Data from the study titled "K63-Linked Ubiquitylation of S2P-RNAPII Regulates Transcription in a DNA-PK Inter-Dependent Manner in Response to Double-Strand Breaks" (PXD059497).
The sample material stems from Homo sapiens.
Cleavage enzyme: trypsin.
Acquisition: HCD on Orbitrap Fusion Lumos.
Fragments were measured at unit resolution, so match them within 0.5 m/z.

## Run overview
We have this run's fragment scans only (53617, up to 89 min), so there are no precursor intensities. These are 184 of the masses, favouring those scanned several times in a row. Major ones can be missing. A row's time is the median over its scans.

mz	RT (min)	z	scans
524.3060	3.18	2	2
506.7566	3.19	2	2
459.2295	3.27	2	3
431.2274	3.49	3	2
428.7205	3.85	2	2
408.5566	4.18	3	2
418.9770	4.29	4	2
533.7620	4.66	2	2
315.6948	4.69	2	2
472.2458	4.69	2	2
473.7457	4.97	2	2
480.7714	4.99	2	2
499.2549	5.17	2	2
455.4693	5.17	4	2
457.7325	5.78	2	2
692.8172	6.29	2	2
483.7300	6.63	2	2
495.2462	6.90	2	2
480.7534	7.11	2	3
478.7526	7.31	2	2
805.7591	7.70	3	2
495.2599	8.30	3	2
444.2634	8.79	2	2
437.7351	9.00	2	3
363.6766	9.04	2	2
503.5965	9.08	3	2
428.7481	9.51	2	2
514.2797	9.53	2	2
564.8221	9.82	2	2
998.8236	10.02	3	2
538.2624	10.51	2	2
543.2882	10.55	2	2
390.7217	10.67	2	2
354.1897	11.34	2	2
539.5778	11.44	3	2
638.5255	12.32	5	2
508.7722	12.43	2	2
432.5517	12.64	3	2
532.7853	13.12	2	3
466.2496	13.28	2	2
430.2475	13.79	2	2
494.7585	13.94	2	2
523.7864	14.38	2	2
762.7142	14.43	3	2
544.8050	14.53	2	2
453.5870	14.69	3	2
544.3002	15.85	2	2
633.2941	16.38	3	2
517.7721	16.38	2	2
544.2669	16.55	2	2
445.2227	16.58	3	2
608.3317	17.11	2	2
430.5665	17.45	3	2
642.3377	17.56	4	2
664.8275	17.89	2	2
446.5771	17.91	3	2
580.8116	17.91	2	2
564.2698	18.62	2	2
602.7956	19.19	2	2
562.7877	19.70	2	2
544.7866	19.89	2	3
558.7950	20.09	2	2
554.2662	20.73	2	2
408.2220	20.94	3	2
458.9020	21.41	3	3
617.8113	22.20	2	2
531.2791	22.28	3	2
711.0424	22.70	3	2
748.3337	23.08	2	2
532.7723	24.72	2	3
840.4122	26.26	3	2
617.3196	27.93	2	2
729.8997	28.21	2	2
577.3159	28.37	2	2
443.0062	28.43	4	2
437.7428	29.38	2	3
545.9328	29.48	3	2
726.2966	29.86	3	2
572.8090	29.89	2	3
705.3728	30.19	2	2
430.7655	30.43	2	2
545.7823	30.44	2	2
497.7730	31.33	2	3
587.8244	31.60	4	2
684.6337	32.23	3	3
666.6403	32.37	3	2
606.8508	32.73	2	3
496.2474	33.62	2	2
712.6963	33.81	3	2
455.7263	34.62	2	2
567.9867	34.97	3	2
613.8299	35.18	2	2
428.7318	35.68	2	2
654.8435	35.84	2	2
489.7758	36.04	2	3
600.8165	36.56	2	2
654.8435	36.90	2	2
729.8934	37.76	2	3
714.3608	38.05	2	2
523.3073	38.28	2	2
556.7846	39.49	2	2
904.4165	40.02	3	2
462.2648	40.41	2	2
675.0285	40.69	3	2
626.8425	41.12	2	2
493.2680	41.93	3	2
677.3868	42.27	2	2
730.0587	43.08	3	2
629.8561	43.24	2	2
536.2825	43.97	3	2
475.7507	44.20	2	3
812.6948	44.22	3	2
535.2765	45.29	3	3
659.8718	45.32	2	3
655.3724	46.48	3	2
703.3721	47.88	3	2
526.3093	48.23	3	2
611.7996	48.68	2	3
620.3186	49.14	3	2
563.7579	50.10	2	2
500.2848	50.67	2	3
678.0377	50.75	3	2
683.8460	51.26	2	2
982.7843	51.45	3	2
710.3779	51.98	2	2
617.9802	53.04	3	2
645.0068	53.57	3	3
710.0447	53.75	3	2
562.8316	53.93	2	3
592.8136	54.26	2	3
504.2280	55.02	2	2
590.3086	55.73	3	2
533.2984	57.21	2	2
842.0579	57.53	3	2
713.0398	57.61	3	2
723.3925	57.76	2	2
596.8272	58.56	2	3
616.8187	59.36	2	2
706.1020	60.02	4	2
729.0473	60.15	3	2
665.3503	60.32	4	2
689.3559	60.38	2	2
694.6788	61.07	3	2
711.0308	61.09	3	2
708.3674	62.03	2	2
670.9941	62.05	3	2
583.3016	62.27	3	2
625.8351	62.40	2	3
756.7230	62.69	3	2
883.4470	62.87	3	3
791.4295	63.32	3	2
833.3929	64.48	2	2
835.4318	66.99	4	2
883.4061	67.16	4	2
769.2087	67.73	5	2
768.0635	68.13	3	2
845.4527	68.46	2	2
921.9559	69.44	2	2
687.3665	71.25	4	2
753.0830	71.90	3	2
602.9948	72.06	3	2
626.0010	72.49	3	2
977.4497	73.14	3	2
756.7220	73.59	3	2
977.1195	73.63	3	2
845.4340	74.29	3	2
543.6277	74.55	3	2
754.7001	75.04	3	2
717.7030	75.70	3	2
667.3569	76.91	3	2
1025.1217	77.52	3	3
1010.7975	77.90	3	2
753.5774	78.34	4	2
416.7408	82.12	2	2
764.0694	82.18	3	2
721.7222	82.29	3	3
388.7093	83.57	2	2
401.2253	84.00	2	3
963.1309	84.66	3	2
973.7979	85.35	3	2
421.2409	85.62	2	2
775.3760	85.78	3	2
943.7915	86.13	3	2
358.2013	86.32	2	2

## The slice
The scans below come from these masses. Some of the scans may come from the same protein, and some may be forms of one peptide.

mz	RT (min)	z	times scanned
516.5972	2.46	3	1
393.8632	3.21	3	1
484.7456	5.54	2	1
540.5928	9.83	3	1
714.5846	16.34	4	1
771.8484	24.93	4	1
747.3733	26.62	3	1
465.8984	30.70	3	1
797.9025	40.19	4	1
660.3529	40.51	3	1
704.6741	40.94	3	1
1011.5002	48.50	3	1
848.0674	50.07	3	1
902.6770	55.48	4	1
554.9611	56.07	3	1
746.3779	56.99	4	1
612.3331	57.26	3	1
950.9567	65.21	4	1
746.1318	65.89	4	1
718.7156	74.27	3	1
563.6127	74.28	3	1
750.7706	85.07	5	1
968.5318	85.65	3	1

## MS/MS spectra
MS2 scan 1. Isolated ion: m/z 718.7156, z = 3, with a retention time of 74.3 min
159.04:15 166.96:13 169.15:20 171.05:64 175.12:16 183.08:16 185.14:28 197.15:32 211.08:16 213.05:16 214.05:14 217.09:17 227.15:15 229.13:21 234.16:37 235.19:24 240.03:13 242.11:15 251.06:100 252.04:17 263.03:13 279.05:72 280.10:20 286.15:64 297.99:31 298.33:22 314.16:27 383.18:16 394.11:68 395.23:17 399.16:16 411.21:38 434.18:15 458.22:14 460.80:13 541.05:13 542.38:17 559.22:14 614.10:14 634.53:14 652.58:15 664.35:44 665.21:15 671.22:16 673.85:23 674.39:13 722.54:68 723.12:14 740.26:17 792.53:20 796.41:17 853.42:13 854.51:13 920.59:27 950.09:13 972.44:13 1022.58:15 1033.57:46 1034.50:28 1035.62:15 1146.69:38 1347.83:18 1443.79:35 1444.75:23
Annotated peaks: 171.05 = b2, 217.09 = y2-NH3, 234.16 = y2, 286.15 = b3, 383.18 = y10³⁺, 434.18 = y4, 460.80 = y8²⁺, 664.35 = y6, 665.21 = y6 13C, 673.85 = y12²⁺, 722.54 = y13²⁺, 792.53 = y7, 796.41 = b14²⁺ or y14²⁺, 853.42 = y15²⁺, 920.59 = y8, 1033.57 = y9, 1034.50 = y9 13C, 1146.69 = y10, 1443.79 = y13, 1444.75 = y13 13C
Proposed sequence: GIDYDFPSLILQKTESISK, probability 99%

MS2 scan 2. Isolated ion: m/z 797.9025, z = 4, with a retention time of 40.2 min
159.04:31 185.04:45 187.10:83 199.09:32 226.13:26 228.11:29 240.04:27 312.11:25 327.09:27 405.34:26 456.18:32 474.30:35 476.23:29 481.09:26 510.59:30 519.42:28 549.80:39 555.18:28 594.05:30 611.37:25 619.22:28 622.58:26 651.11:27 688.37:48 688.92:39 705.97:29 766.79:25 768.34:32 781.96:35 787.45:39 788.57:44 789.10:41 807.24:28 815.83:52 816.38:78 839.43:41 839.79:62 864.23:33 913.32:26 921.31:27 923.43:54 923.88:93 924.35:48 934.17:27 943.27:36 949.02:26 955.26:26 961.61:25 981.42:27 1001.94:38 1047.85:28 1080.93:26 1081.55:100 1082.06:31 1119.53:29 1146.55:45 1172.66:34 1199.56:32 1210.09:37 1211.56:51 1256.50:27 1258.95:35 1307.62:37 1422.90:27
Annotated peaks: 159.04 = a2, 187.10 = b2, 226.13 = b3-H2O, 327.09 = b4-H2O, 688.37 = y11²⁺, 787.45 = y13²⁺, 816.38 = y14²⁺, 839.43 = y22³⁺, 923.88 = y16²⁺, 949.02 = y25³⁺, 981.42 = y17²⁺, 1080.93 = y19²⁺, 1210.09 = y21²⁺, 1422.90 = y25²⁺
Proposed sequence: VSGTLDTPEKTVDSQGPTPVC(+57.02)TPTFLERR, probability 90%

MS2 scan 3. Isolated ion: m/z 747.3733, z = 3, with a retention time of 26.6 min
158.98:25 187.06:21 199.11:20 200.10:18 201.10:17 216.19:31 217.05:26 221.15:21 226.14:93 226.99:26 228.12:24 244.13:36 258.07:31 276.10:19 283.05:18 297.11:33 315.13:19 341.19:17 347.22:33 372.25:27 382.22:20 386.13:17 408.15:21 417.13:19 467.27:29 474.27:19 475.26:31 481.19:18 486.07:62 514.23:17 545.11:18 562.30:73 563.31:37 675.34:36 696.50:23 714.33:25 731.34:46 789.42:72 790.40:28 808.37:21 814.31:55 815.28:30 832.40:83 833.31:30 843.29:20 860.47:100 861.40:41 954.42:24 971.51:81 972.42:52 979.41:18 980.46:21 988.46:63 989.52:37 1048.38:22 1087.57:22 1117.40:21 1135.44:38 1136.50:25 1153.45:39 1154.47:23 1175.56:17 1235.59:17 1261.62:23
Annotated peaks: 216.19 = a2, 226.14 = b2-H2O, 244.13 = b2, 276.10 = y2, 347.22 = y3, 417.13 = b8²⁺, 474.27 = b4, 475.26 = y4, 545.11 = b5, 562.30 = y5, 675.34 = y6, 714.33 = b7-NH3, 731.34 = b7, 789.42 = y7, 790.40 = y7 13C, 814.31 = b8-H2O, 815.28 = b8-H2O 13C, 832.40 = b8, 833.31 = b8 13C, 860.47 = y8, 861.40 = y8 13C, 971.51 = y9-NH3, 972.42 = y9-NH3 13C, 979.41 = b9, 988.46 = y9, 989.52 = y9 13C, 1087.57 = y10, 1153.45 = b11, 1154.47 = b11 13C, 1261.62 = y12
Proposed sequence: KDTEAGETFSSVQANLSKAEK, probability 99%

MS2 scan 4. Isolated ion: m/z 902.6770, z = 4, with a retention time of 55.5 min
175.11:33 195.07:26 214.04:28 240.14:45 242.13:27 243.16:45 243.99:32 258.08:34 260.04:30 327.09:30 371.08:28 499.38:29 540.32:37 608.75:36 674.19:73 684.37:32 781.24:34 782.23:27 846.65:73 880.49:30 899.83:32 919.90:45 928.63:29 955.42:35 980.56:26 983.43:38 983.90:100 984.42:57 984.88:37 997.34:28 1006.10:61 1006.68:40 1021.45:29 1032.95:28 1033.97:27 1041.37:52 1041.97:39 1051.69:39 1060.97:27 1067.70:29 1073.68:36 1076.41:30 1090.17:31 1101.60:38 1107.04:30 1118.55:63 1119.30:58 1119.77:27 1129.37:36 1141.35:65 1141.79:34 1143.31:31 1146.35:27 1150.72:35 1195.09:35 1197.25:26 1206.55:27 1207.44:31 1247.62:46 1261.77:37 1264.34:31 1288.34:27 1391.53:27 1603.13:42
Annotated peaks: 371.08 = b8²⁺, 919.90 = y7, 955.42 = y16²⁺, 983.90 = y17²⁺ or b10, 1041.37 = y18²⁺, 1067.70 = b11-NH3, 1141.35 = y20²⁺
Proposed sequence: IKGSSPGIQDTLEAEDGAFETDEAPEDRILSC(+57.02)R at M+1, probability 75% or IKGSSPGIQ(+0.98)DTLEAEDGAFETDEAPEDRILSC(+57.02)R, probability 5% or something else, probability 20%
A deamidated peptide is hard to tell from a heavier isotope of the unmodified one.

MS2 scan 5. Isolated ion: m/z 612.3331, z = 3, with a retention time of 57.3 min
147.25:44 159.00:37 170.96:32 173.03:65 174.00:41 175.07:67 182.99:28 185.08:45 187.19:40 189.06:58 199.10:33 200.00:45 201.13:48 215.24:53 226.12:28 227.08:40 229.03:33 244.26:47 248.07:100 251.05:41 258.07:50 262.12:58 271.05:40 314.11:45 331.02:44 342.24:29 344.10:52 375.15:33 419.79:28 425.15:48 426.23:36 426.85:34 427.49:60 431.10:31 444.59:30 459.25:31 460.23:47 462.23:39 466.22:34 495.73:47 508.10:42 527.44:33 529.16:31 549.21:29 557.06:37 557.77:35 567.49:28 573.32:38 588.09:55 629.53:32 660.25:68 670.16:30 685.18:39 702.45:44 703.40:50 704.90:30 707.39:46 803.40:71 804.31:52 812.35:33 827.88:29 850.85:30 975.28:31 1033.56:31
Annotated peaks: 147.25 = y1, 189.06 = a2, 248.07 = y2, 460.23 = y4 or b4, 466.22 = y8²⁺, 567.49 = b10²⁺, 660.25 = b6, 702.45 = y6, 803.40 = y7
Proposed sequence: SEDKAEIMKTLEVLTK, probability 90%

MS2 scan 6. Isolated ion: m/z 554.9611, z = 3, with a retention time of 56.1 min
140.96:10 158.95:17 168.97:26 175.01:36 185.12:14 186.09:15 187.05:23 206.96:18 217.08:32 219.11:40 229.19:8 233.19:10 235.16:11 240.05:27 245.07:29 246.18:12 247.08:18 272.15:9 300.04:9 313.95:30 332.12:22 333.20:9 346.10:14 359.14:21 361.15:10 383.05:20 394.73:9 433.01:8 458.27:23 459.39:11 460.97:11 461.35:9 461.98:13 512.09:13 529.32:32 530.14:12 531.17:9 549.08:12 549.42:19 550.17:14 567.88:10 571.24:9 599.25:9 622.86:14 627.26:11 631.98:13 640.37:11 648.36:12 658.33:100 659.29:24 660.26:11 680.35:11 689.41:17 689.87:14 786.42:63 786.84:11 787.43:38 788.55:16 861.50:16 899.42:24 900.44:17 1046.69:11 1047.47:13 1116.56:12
Annotated peaks: 158.95 = a2, 168.97 = b2-H2O, 175.01 = y1, 187.05 = b2, 359.14 = y3, 383.05 = b4-H2O or b7²⁺, 458.27 = y4, 512.09 = b5-H2O or y14³⁺, 529.32 = y5, 549.08 = precursor-H2O³⁺, 631.98 = y11²⁺, 640.37 = y6-H2O, 658.33 = y6, 659.29 = y6 13C, 689.41 = y12²⁺, 786.42 = y7, 899.42 = y8, 900.44 = y8 13C, 1046.69 = y9, 1116.56 = y10-NH3 or b10-H2O
Proposed sequence: EGVDESFIKEAVLAR, probability 99%

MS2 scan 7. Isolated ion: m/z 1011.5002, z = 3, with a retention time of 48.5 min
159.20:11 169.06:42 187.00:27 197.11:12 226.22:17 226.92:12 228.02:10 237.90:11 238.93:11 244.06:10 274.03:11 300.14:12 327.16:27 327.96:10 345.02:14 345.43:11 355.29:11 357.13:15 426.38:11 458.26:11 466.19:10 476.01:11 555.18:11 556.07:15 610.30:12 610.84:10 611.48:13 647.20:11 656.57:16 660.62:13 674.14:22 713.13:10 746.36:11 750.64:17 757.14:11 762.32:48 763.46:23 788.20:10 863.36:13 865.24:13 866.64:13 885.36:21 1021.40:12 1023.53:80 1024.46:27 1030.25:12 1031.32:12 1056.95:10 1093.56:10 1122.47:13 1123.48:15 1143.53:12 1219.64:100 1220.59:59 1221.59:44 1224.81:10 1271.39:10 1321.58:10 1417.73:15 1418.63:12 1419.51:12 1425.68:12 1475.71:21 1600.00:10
Annotated peaks: 169.06 = b2-H2O, 187.00 = b2, 244.06 = b3, 327.16 = b4-H2O, 345.02 = b4, 458.26 = b5, 555.18 = b6-H2O, 610.30 = y10²⁺, 647.20 = y5-H2O, 674.14 = b7, 762.32 = y6, 763.46 = y6 13C, 863.36 = y7, 1023.53 = y8, 1024.46 = y8 13C, 1122.47 = y9, 1219.64 = y10, 1220.59 = y10 13C, 1417.73 = y12, 1418.63 = y12 13C
Proposed sequence: VSGTLDTPEKTVDSQGPTPVC(+57.02)TPTFLER, probability 90%

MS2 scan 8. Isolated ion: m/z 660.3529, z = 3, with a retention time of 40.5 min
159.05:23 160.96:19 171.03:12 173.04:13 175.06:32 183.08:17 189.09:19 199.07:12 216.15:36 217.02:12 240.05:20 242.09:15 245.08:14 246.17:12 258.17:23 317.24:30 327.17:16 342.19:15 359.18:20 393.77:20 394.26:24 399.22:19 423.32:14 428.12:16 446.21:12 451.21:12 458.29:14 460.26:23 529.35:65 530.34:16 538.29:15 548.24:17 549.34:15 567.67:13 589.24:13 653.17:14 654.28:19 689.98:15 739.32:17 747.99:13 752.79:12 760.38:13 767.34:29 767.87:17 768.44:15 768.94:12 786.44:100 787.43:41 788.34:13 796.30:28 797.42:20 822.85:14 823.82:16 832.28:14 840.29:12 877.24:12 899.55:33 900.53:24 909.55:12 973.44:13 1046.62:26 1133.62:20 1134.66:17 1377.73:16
Compared with scan 6, the neutral mass is about 316.18 Da heavier. The peaks in common include that scan's y1, y3, y4, y5, y7, y8 and y9.
Annotated peaks: 159.05 = b3²⁺, 171.03 = b2-H2O, 175.06 = y1, 189.09 = b2, 246.17 = y2, 317.24 = b3, 342.19 = y3-NH3, 359.18 = y3, 393.77 = y7²⁺, 428.12 = b4-H2O, 446.21 = b4, 458.29 = y4, 529.35 = y5, 530.34 = y5 13C, 567.67 = y10²⁺, 767.34 = y14²⁺, 786.44 = y7, 787.43 = y7 13C, 899.55 = y8, 900.53 = y8 13C, 1046.62 = y9, 1133.62 = y10, 1134.66 = y10 13C, 1377.73 = y12
Proposed sequence: TSKEGVDESFIKEAVLAR, probability 99%

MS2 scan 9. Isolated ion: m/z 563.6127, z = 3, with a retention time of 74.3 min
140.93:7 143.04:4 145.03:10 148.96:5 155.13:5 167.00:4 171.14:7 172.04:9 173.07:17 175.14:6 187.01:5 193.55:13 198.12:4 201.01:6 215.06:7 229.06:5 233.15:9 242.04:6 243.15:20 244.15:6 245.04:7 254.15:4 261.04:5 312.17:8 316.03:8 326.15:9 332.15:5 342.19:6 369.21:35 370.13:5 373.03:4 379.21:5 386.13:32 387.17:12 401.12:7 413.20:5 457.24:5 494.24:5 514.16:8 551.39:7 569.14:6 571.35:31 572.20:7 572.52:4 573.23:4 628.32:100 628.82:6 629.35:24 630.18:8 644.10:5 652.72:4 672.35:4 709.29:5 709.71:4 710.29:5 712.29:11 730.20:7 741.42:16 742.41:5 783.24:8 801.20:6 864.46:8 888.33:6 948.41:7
Annotated peaks: 145.03 = a2 or y3²⁺, 155.13 = b2-H2O, 173.07 = b2, 175.14 = y1, 193.55 = y4²⁺, 369.21 = y4-NH3, 370.13 = y4-NH3 13C, 386.13 = y4, 457.24 = y5, 514.16 = y6, 571.35 = y7, 572.20 = y7 13C, 628.32 = y8, 712.29 = b7-H2O, 730.20 = b7, 741.42 = y9, 742.41 = y9 13C, 783.24 = b8-H2O, 801.20 = b8, 888.33 = y10, 948.41 = b9
Proposed sequence: TAADELEAFLGGGAPGGR, probability 99%

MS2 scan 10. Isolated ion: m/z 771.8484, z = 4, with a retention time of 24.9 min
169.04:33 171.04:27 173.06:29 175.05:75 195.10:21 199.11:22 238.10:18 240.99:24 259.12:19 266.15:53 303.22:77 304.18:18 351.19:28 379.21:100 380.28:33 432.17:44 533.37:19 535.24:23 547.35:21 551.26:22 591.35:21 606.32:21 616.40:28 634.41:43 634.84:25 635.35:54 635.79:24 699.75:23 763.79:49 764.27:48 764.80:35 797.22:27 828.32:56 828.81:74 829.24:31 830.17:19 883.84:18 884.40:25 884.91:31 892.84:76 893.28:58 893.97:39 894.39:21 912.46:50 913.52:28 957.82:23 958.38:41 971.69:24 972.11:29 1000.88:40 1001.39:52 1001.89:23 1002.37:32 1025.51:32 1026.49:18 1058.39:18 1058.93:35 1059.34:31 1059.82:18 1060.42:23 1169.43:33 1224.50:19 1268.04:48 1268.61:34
Annotated peaks: 173.06 = b2, 175.05 = y1, 303.22 = y2, 432.17 = y3, 533.37 = b6-H2O, 547.35 = y4, 551.26 = b6, 591.35 = y9²⁺, 634.84 = y10²⁺, 763.79 = y12²⁺, 797.22 = y6, 828.81 = y13²⁺, 883.84 = y14-H2O²⁺, 892.84 = y14²⁺, 957.82 = y15²⁺, 971.69 = y25³⁺, 1001.39 = y16²⁺, 1025.51 = y8, 1026.49 = y8 13C, 1058.93 = y17²⁺, 1268.61 = y10
Proposed sequence: TAPPALPTGYDSEEEEESRPMSYDEKR, probability 99%

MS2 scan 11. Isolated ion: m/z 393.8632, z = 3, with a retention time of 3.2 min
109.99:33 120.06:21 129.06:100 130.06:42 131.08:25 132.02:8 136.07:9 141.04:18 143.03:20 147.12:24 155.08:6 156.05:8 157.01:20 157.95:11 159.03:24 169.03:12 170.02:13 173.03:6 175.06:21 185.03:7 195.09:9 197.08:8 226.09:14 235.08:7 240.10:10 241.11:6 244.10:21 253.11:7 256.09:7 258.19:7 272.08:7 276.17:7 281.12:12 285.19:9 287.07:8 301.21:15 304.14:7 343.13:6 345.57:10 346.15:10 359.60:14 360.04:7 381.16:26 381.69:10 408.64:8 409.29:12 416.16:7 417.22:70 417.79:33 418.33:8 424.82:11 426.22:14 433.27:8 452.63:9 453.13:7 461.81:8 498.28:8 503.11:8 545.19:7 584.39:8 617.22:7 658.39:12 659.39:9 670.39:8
Annotated peaks: 129.06 = y1-H2O, 147.12 = y1, 240.10 = b2-H2O, 276.17 = y2, 287.07 = b5²⁺, 304.14 = y5²⁺, 452.63 = b8²⁺ or y8-H2O²⁺, 461.81 = y8²⁺
Proposed sequence: KESMPSLMEK, probability 85% or something else, probability 15%

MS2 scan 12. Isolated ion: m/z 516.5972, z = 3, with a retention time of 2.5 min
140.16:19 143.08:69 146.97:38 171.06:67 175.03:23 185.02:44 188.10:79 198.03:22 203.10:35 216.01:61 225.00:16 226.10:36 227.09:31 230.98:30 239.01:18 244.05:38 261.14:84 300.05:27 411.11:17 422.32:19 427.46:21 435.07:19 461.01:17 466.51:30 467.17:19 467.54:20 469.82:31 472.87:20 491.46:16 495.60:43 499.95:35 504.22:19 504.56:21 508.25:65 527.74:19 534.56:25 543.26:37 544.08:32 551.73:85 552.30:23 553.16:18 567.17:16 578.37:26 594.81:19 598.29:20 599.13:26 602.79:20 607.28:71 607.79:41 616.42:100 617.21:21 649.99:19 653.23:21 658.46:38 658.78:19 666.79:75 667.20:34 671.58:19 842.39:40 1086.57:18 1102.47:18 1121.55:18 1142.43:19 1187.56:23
Annotated peaks: 146.97 = y1, 188.10 = a2, 198.03 = b2-H2O, 216.01 = b2, 261.14 = y2, 300.05 = b3-NH3, 466.51 = b9²⁺, 504.22 = y4, 508.25 = y9²⁺, 551.73 = y10²⁺, 616.42 = y11²⁺, 666.79 = y12²⁺, 1102.47 = y10
Proposed sequence: NTTESGGRKLNENK, probability 99%

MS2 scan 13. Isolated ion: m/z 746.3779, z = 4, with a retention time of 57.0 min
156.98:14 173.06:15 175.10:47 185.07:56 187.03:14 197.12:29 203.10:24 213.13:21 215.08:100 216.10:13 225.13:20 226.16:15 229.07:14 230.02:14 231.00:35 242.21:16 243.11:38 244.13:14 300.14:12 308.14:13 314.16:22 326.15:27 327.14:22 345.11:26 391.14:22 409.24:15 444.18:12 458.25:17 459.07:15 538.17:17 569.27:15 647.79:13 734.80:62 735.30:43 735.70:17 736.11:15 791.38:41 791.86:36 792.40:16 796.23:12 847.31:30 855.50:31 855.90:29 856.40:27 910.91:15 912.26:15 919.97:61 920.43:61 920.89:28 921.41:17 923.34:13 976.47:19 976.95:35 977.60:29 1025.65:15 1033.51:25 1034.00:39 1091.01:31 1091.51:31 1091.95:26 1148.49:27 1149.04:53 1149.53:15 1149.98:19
Annotated peaks: 175.10 = y1, 215.08 = a2, 225.13 = b2-H2O, 243.11 = b2, 314.16 = y2-NH3, 326.15 = b3-H2O, 444.18 = y3, 734.80 = y12²⁺, 791.38 = y13²⁺, 855.50 = y14²⁺, 920.43 = y15²⁺, 976.95 = y16²⁺, 1034.00 = y17²⁺ or b18²⁺, 1091.51 = y18²⁺, 1149.04 = y19²⁺
Proposed sequence: ELTTEIDNN(+0.98)IEQISSYKSEITELRR, probability 45% or ELTTEIDN(+0.98)NIEQISSYKSEITELRR, probability 30% or ELTTEIDNNIEQ(+0.98)ISSYKSEITELRR, probability 10% or something else, probability 15%
Localization is not certain.

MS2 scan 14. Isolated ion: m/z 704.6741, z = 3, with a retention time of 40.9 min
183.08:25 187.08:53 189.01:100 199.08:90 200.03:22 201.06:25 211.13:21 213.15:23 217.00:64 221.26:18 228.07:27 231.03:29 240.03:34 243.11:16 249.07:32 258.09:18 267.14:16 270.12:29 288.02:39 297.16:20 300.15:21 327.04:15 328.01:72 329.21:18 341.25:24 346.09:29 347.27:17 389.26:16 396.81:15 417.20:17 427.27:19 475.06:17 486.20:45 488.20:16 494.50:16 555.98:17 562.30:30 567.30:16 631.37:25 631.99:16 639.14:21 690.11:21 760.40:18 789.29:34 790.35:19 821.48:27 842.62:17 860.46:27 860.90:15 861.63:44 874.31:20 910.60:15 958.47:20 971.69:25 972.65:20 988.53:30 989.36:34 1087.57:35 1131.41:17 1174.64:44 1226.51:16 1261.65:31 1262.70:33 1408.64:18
Relative to scan 3, the neutral mass is about 128.10 Da lighter. Shared peaks include that scan's y5, y7, y8, y9, y10 and y12. Moved by the same mass: that scan's b4 to 346.09 (b3 here), b5 to 417.20 (b4 here).
Annotated peaks: 189.01 = a2, 199.08 = b2-H2O, 217.00 = b2, 258.09 = y2-H2O, 328.01 = b3-H2O, 346.09 = b3, 417.20 = b4, 562.30 = y5, 631.37 = y12²⁺, 789.29 = y7, 790.35 = y7 13C, 860.46 = y8, 988.53 = y9, 1087.57 = y10, 1174.64 = y11, 1261.65 = y12, 1408.64 = y13
Proposed sequence: DTEAGETFSSVQANLSKAEK, probability 99%

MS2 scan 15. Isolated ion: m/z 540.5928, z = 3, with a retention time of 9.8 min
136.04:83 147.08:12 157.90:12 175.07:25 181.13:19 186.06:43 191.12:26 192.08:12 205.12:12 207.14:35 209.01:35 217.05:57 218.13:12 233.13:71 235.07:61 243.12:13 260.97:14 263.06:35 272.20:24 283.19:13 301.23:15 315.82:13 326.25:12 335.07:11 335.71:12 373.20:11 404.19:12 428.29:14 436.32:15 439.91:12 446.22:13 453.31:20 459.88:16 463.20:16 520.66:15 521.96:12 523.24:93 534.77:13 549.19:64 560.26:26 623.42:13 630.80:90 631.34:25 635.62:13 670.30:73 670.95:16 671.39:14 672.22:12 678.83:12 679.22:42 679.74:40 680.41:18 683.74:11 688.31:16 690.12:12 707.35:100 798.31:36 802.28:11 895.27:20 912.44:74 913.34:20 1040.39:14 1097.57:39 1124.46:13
Annotated peaks: 136.04 = immonium Y, 175.07 = y1, 235.07 = a2, 263.06 = b2, 335.07 = y2, 335.71 = y5²⁺, 436.32 = y3, 520.66 = y8²⁺, 523.24 = y4 or b4, 534.77 = precursor-H2O³⁺, 549.19 = y9²⁺ or b9²⁺, 630.80 = y10²⁺, 670.30 = y5, 679.22 = y11²⁺, 798.31 = y6, 912.44 = y7, 913.34 = y7 13C, 1040.39 = y8, 1097.57 = y9 or b9
Proposed sequence: FDPYGKNKFSTC(+57.02)R, probability 99%

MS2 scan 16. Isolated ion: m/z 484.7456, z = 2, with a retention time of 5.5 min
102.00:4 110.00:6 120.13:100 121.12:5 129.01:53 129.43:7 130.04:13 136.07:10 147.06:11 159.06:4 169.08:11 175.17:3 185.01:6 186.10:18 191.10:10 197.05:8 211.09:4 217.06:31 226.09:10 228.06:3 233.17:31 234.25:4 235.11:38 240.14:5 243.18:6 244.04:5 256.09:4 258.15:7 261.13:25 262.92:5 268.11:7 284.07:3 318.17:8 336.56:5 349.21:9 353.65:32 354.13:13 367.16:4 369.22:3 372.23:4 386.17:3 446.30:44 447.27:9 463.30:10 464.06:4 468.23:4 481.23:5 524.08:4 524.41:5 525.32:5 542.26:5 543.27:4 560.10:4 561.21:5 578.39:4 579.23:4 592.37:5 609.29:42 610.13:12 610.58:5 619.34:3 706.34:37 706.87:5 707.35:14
Relative to scan 15, this peptide measures about 651.28 Da lighter. Shifted by that mass, divided by the ion's charge: that scan's y6 to 147.06 (y1 here), y7 to 261.13 (y2 here), y11²⁺ to 353.65 (y6²⁺ here).
Annotated peaks: 129.01 = y1-H2O, 136.07 = immonium Y, 147.06 = y1, 235.11 = a2, 243.18 = y2-H2O, 261.13 = y2, 353.65 = y6²⁺, 372.23 = y3-NH3, 446.30 = y4, 447.27 = y4 13C, 592.37 = y5-NH3, 609.29 = y5, 610.13 = y5 13C, 706.34 = y6
Proposed sequence: FDPYGKNK, probability 98%

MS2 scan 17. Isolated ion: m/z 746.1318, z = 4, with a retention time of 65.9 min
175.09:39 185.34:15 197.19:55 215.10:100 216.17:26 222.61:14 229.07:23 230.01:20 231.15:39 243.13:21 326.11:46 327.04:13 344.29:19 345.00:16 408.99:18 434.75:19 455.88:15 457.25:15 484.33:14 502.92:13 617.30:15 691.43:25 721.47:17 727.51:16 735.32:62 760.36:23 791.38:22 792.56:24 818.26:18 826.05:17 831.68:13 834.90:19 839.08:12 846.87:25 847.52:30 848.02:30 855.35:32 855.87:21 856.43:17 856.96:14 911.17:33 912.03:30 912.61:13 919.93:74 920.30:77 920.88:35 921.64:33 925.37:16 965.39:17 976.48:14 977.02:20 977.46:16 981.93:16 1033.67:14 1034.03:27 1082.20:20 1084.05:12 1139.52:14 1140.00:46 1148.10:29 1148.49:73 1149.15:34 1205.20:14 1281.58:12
Annotated peaks: 175.09 = y1, 215.10 = a2, 222.61 = y3²⁺, 243.13 = b2, 326.11 = b3-H2O, 344.29 = b3 or b6²⁺, 691.43 = y11²⁺, 727.51 = y18³⁺, 735.32 = y12²⁺, 791.38 = y13²⁺, 855.35 = y14²⁺, 920.30 = y15²⁺, 977.02 = y16²⁺, 1033.67 = b18²⁺ or y17²⁺, 1148.49 = y19²⁺
Proposed sequence: ELTTEIDNNIEQISSYKSEITELRR, probability 99%

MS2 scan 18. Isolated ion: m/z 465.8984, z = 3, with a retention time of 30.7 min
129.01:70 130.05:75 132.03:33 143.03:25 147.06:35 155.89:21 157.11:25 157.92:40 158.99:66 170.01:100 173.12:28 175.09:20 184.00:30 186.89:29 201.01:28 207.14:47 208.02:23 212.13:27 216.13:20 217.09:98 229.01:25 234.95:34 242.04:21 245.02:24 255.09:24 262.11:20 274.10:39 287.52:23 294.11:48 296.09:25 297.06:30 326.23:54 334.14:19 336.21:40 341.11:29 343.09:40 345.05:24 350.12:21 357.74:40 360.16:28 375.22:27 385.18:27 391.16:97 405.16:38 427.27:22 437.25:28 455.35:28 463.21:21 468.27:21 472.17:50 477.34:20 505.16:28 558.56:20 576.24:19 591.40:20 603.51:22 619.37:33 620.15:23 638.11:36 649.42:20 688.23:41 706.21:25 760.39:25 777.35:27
Annotated peaks: 129.01 = y1-H2O, 147.06 = y1, 158.99 = immonium W, 294.11 = y2, 343.09 = b2, 391.16 = y3, 463.21 = y8²⁺, 472.17 = b3, 505.16 = y4, 619.37 = y5 or b4, 706.21 = b5, 777.35 = y7 or b6
Proposed sequence: WREFSANNPFK, probability 99%

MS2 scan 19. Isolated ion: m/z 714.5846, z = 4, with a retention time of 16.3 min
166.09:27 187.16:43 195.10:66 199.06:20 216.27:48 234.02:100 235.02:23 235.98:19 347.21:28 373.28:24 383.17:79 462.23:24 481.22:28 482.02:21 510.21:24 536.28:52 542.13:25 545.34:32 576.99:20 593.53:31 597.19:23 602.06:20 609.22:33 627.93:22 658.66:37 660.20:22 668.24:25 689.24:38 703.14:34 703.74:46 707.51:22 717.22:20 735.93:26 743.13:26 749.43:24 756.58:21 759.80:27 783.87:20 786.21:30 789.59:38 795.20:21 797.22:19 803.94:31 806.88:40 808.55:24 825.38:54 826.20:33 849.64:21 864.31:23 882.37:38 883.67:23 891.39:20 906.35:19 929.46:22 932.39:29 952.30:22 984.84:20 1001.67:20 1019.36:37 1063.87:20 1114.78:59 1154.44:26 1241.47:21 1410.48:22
Annotated peaks: 195.10 = b2, 234.02 = y2, 347.21 = y3, 383.17 = b4, 462.23 = b5-H2O, 510.21 = y9²⁺, 542.13 = b16³⁺, 668.24 = b13²⁺, 703.74 = y13²⁺, 749.43 = b8, 759.80 = b15-H2O²⁺, 789.59 = b22³⁺, 825.38 = y15²⁺, 864.31 = y8-H2O, 882.37 = y8, 932.39 = y17²⁺, 1019.36 = y9
Proposed sequence: HGSTPPGDNKDVEDSSVIHYDDAAISK at M+1, probability 98%

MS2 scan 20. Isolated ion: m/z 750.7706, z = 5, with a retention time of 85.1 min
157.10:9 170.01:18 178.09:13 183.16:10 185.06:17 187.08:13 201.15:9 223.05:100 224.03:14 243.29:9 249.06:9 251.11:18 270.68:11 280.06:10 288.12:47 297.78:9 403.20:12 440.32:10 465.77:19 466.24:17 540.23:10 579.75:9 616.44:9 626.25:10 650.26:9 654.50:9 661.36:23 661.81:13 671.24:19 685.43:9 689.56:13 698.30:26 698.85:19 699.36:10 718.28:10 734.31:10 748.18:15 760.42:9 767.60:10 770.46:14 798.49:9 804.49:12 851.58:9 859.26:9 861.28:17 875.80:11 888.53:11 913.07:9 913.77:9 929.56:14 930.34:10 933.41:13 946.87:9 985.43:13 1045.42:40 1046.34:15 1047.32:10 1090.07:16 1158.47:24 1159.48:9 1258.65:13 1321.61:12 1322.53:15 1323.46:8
Annotated peaks: 223.05 = a2, 251.11 = b2, 270.68 = y4²⁺, 288.12 = y2, 403.20 = y3, 465.77 = y7²⁺, 540.23 = y4, 579.75 = y9²⁺, 661.36 = y10²⁺, 671.24 = y5, 770.46 = y6, 861.28 = b8-NH3 or y14²⁺, 929.56 = b17²⁺, 930.34 = y7, 946.87 = y16²⁺, 1045.42 = y8, 1046.34 = y8 13C, 1158.47 = y9, 1159.48 = y9 13C, 1321.61 = y10, 1322.53 = b12 or y23²⁺
Proposed sequence: SYPSLTTKVEESGEHVILGTGELYLDC(+57.02)VMHDLR at M+1, probability 90%

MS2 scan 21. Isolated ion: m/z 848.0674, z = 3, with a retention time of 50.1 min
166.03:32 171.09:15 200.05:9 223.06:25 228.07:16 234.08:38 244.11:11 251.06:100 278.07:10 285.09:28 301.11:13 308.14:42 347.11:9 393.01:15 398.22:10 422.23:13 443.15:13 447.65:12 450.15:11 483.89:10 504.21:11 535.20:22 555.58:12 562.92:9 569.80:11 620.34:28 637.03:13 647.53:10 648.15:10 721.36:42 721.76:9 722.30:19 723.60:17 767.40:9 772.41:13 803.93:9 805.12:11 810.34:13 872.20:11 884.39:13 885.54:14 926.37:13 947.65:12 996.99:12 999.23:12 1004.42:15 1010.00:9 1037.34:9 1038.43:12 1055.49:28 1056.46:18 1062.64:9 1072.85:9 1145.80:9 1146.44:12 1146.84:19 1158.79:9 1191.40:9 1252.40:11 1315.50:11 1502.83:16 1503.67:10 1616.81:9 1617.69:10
Annotated peaks: 223.06 = a2, 234.08 = b2-NH3, 244.11 = y2, 251.06 = b2, 301.11 = y3, 308.14 = b3, 535.20 = b5, 620.34 = y5, 721.36 = y6, 884.39 = y7, 1004.42 = y17²⁺, 1038.43 = y9-NH3, 1055.49 = y9, 1056.46 = y9 13C, 1146.84 = y20²⁺
Proposed sequence: LHGLNINYNCEICGNYTYRGPK, probability 99%

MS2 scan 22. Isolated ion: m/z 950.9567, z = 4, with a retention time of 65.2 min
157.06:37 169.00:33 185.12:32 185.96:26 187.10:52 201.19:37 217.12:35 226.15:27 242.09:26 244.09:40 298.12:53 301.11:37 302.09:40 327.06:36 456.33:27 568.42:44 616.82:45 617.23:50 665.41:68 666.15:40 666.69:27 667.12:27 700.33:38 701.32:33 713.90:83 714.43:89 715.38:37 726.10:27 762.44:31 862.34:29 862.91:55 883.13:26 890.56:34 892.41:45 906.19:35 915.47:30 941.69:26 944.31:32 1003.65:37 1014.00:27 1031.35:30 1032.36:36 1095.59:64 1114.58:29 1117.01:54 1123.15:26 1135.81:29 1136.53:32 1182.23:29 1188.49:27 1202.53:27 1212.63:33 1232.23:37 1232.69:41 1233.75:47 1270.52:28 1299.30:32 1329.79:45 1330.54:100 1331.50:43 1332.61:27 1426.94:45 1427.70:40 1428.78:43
Annotated peaks: 157.06 = y1-H2O, 187.10 = b2, 302.09 = b3, 568.42 = y10²⁺, 700.33 = y6, 713.90 = y13²⁺, 862.34 = y24³⁺ or y16²⁺, 941.69 = y8, 1031.35 = b9, 1135.81 = y10, 1136.53 = b32³⁺, 1232.69 = y11, 1329.79 = y12, 1330.54 = b12, 1331.50 = b12 13C, 1426.94 = y13
Proposed sequence: ADDFPVRDDPSDVTDEDEGPAEPPPPPKLPLPAFR at M+2, probability 90%

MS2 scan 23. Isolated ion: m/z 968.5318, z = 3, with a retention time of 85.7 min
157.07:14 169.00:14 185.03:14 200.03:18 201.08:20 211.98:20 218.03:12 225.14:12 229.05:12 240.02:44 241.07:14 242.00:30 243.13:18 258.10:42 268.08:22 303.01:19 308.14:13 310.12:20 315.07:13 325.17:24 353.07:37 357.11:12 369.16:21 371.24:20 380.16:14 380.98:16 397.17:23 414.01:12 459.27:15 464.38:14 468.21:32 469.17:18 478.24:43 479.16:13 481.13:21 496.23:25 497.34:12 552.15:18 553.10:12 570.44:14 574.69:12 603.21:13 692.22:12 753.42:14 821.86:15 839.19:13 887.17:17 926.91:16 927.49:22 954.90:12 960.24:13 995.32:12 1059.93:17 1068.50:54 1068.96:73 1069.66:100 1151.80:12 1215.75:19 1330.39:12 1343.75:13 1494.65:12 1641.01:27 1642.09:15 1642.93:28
Annotated peaks: 201.08 = y2-NH3, 218.03 = y2, 240.02 = b2-H2O, 258.10 = b2, 353.07 = b3-H2O, 371.24 = b3, 459.27 = y4, 570.44 = b5, 995.32 = b19²⁺, 1068.96 = y20²⁺, 1215.75 = y11, 1343.75 = y12, 1641.01 = y15, 1642.09 = y15 13C
Proposed sequence: EQLQAPVPPDSVPSLQNMGLLLDKLAK at M+2, probability 90%

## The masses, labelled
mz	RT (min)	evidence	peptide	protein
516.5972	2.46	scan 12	NTTESGGRKLNENK	CRIPT
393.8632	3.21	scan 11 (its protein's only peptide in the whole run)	KESMPSLMEK	RIT2 (rests on one peptide)
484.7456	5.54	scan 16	FDPYGKNK	CRIPT
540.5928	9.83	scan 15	FDPYGKNKFSTC(+57.02)R	CRIPT
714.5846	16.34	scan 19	HGSTPPGDNKDVEDSSVIHYDDAAISK at M+1	CHD5
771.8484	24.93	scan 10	TAPPALPTGYDSEEEEESRPMSYDEKR	BRD2
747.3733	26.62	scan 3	KDTEAGETFSSVQANLSKAEK	RFC1
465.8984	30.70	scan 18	WREFSANNPFK	CHD5 (or a close relative)
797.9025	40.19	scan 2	VSGTLDTPEKTVDSQGPTPVC(+57.02)TPTFLERR	NIFK
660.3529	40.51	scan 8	TSKEGVDESFIKEAVLAR	HEATR1
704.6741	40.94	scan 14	DTEAGETFSSVQANLSKAEK	RFC1
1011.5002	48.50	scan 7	VSGTLDTPEKTVDSQGPTPVC(+57.02)TPTFLER	NIFK
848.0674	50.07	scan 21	LHGLNINYNCEICGNYTYRGPK	SF3A3
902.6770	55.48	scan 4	IKGSSPGIQDTLEAEDGAFETDEAPEDRILSC(+57.02)R at M+1 (uncertain)	WDR3, if the peptide is right
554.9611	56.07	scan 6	EGVDESFIKEAVLAR	HEATR1
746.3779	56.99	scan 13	ELTTEIDNN(+0.98)IEQISSYKSEITELRR (site uncertain)	KRT10 (or a close relative), a contaminant
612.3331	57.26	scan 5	SEDKAEIMKTLEVLTK	RBM26
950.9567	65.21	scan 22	ADDFPVRDDPSDVTDEDEGPAEPPPPPKLPLPAFR at M+2	RABL6
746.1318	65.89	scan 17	ELTTEIDNNIEQISSYKSEITELRR	KRT10 (or a close relative), a contaminant
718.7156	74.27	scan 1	GIDYDFPSLILQKTESISK	NIFK
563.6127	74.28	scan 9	TAADELEAFLGGGAPGGR	RABL6
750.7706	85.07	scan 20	SYPSLTTKVEESGEHVILGTGELYLDC(+57.02)VMHDLR at M+1	EFTUD2
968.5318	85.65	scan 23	EQLQAPVPPDSVPSLQNMGLLLDKLAK at M+2	PBXIP1

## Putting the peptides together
- Scans 1, 2 and 7: 3 peptides of MKI67 FHA domain-interacting nucleolar phosphoprotein (NIFK, Q9BYG3). These scans cover residues 180-198 and 217-245 of its 293 residues.
- Scans 3 and 14: 2 peptides of Replication factor C subunit 1 (RFC1, P35251). These scans cover residues 243-263 of its 1148 residues.
- Scans 6 and 8: 2 peptides of HEAT repeat-containing protein 1 (HEATR1, Q9H583). These scans cover residues 508-525 of its 2144 residues.
- Scans 9 and 22: 2 peptides of Rab-like protein 6 (RABL6, Q3YEC7). These scans cover residues 586-620 and 702-719 of its 729 residues.
- Scans 12, 15 and 16: 3 peptides of Cysteine-rich PDZ-binding protein (CRIPT, Q9P021). These scans cover residues 25-38 and 47-59 of its 101 residues.
- Scans 18 and 19: 2 peptides of Chromodomain-helicase-DNA-binding protein 5 (CHD5, Q8TDI0). These scans cover residues 192-202 and 1238-1264 of its 1954 residues. 1 of the peptides could also come from a close relative.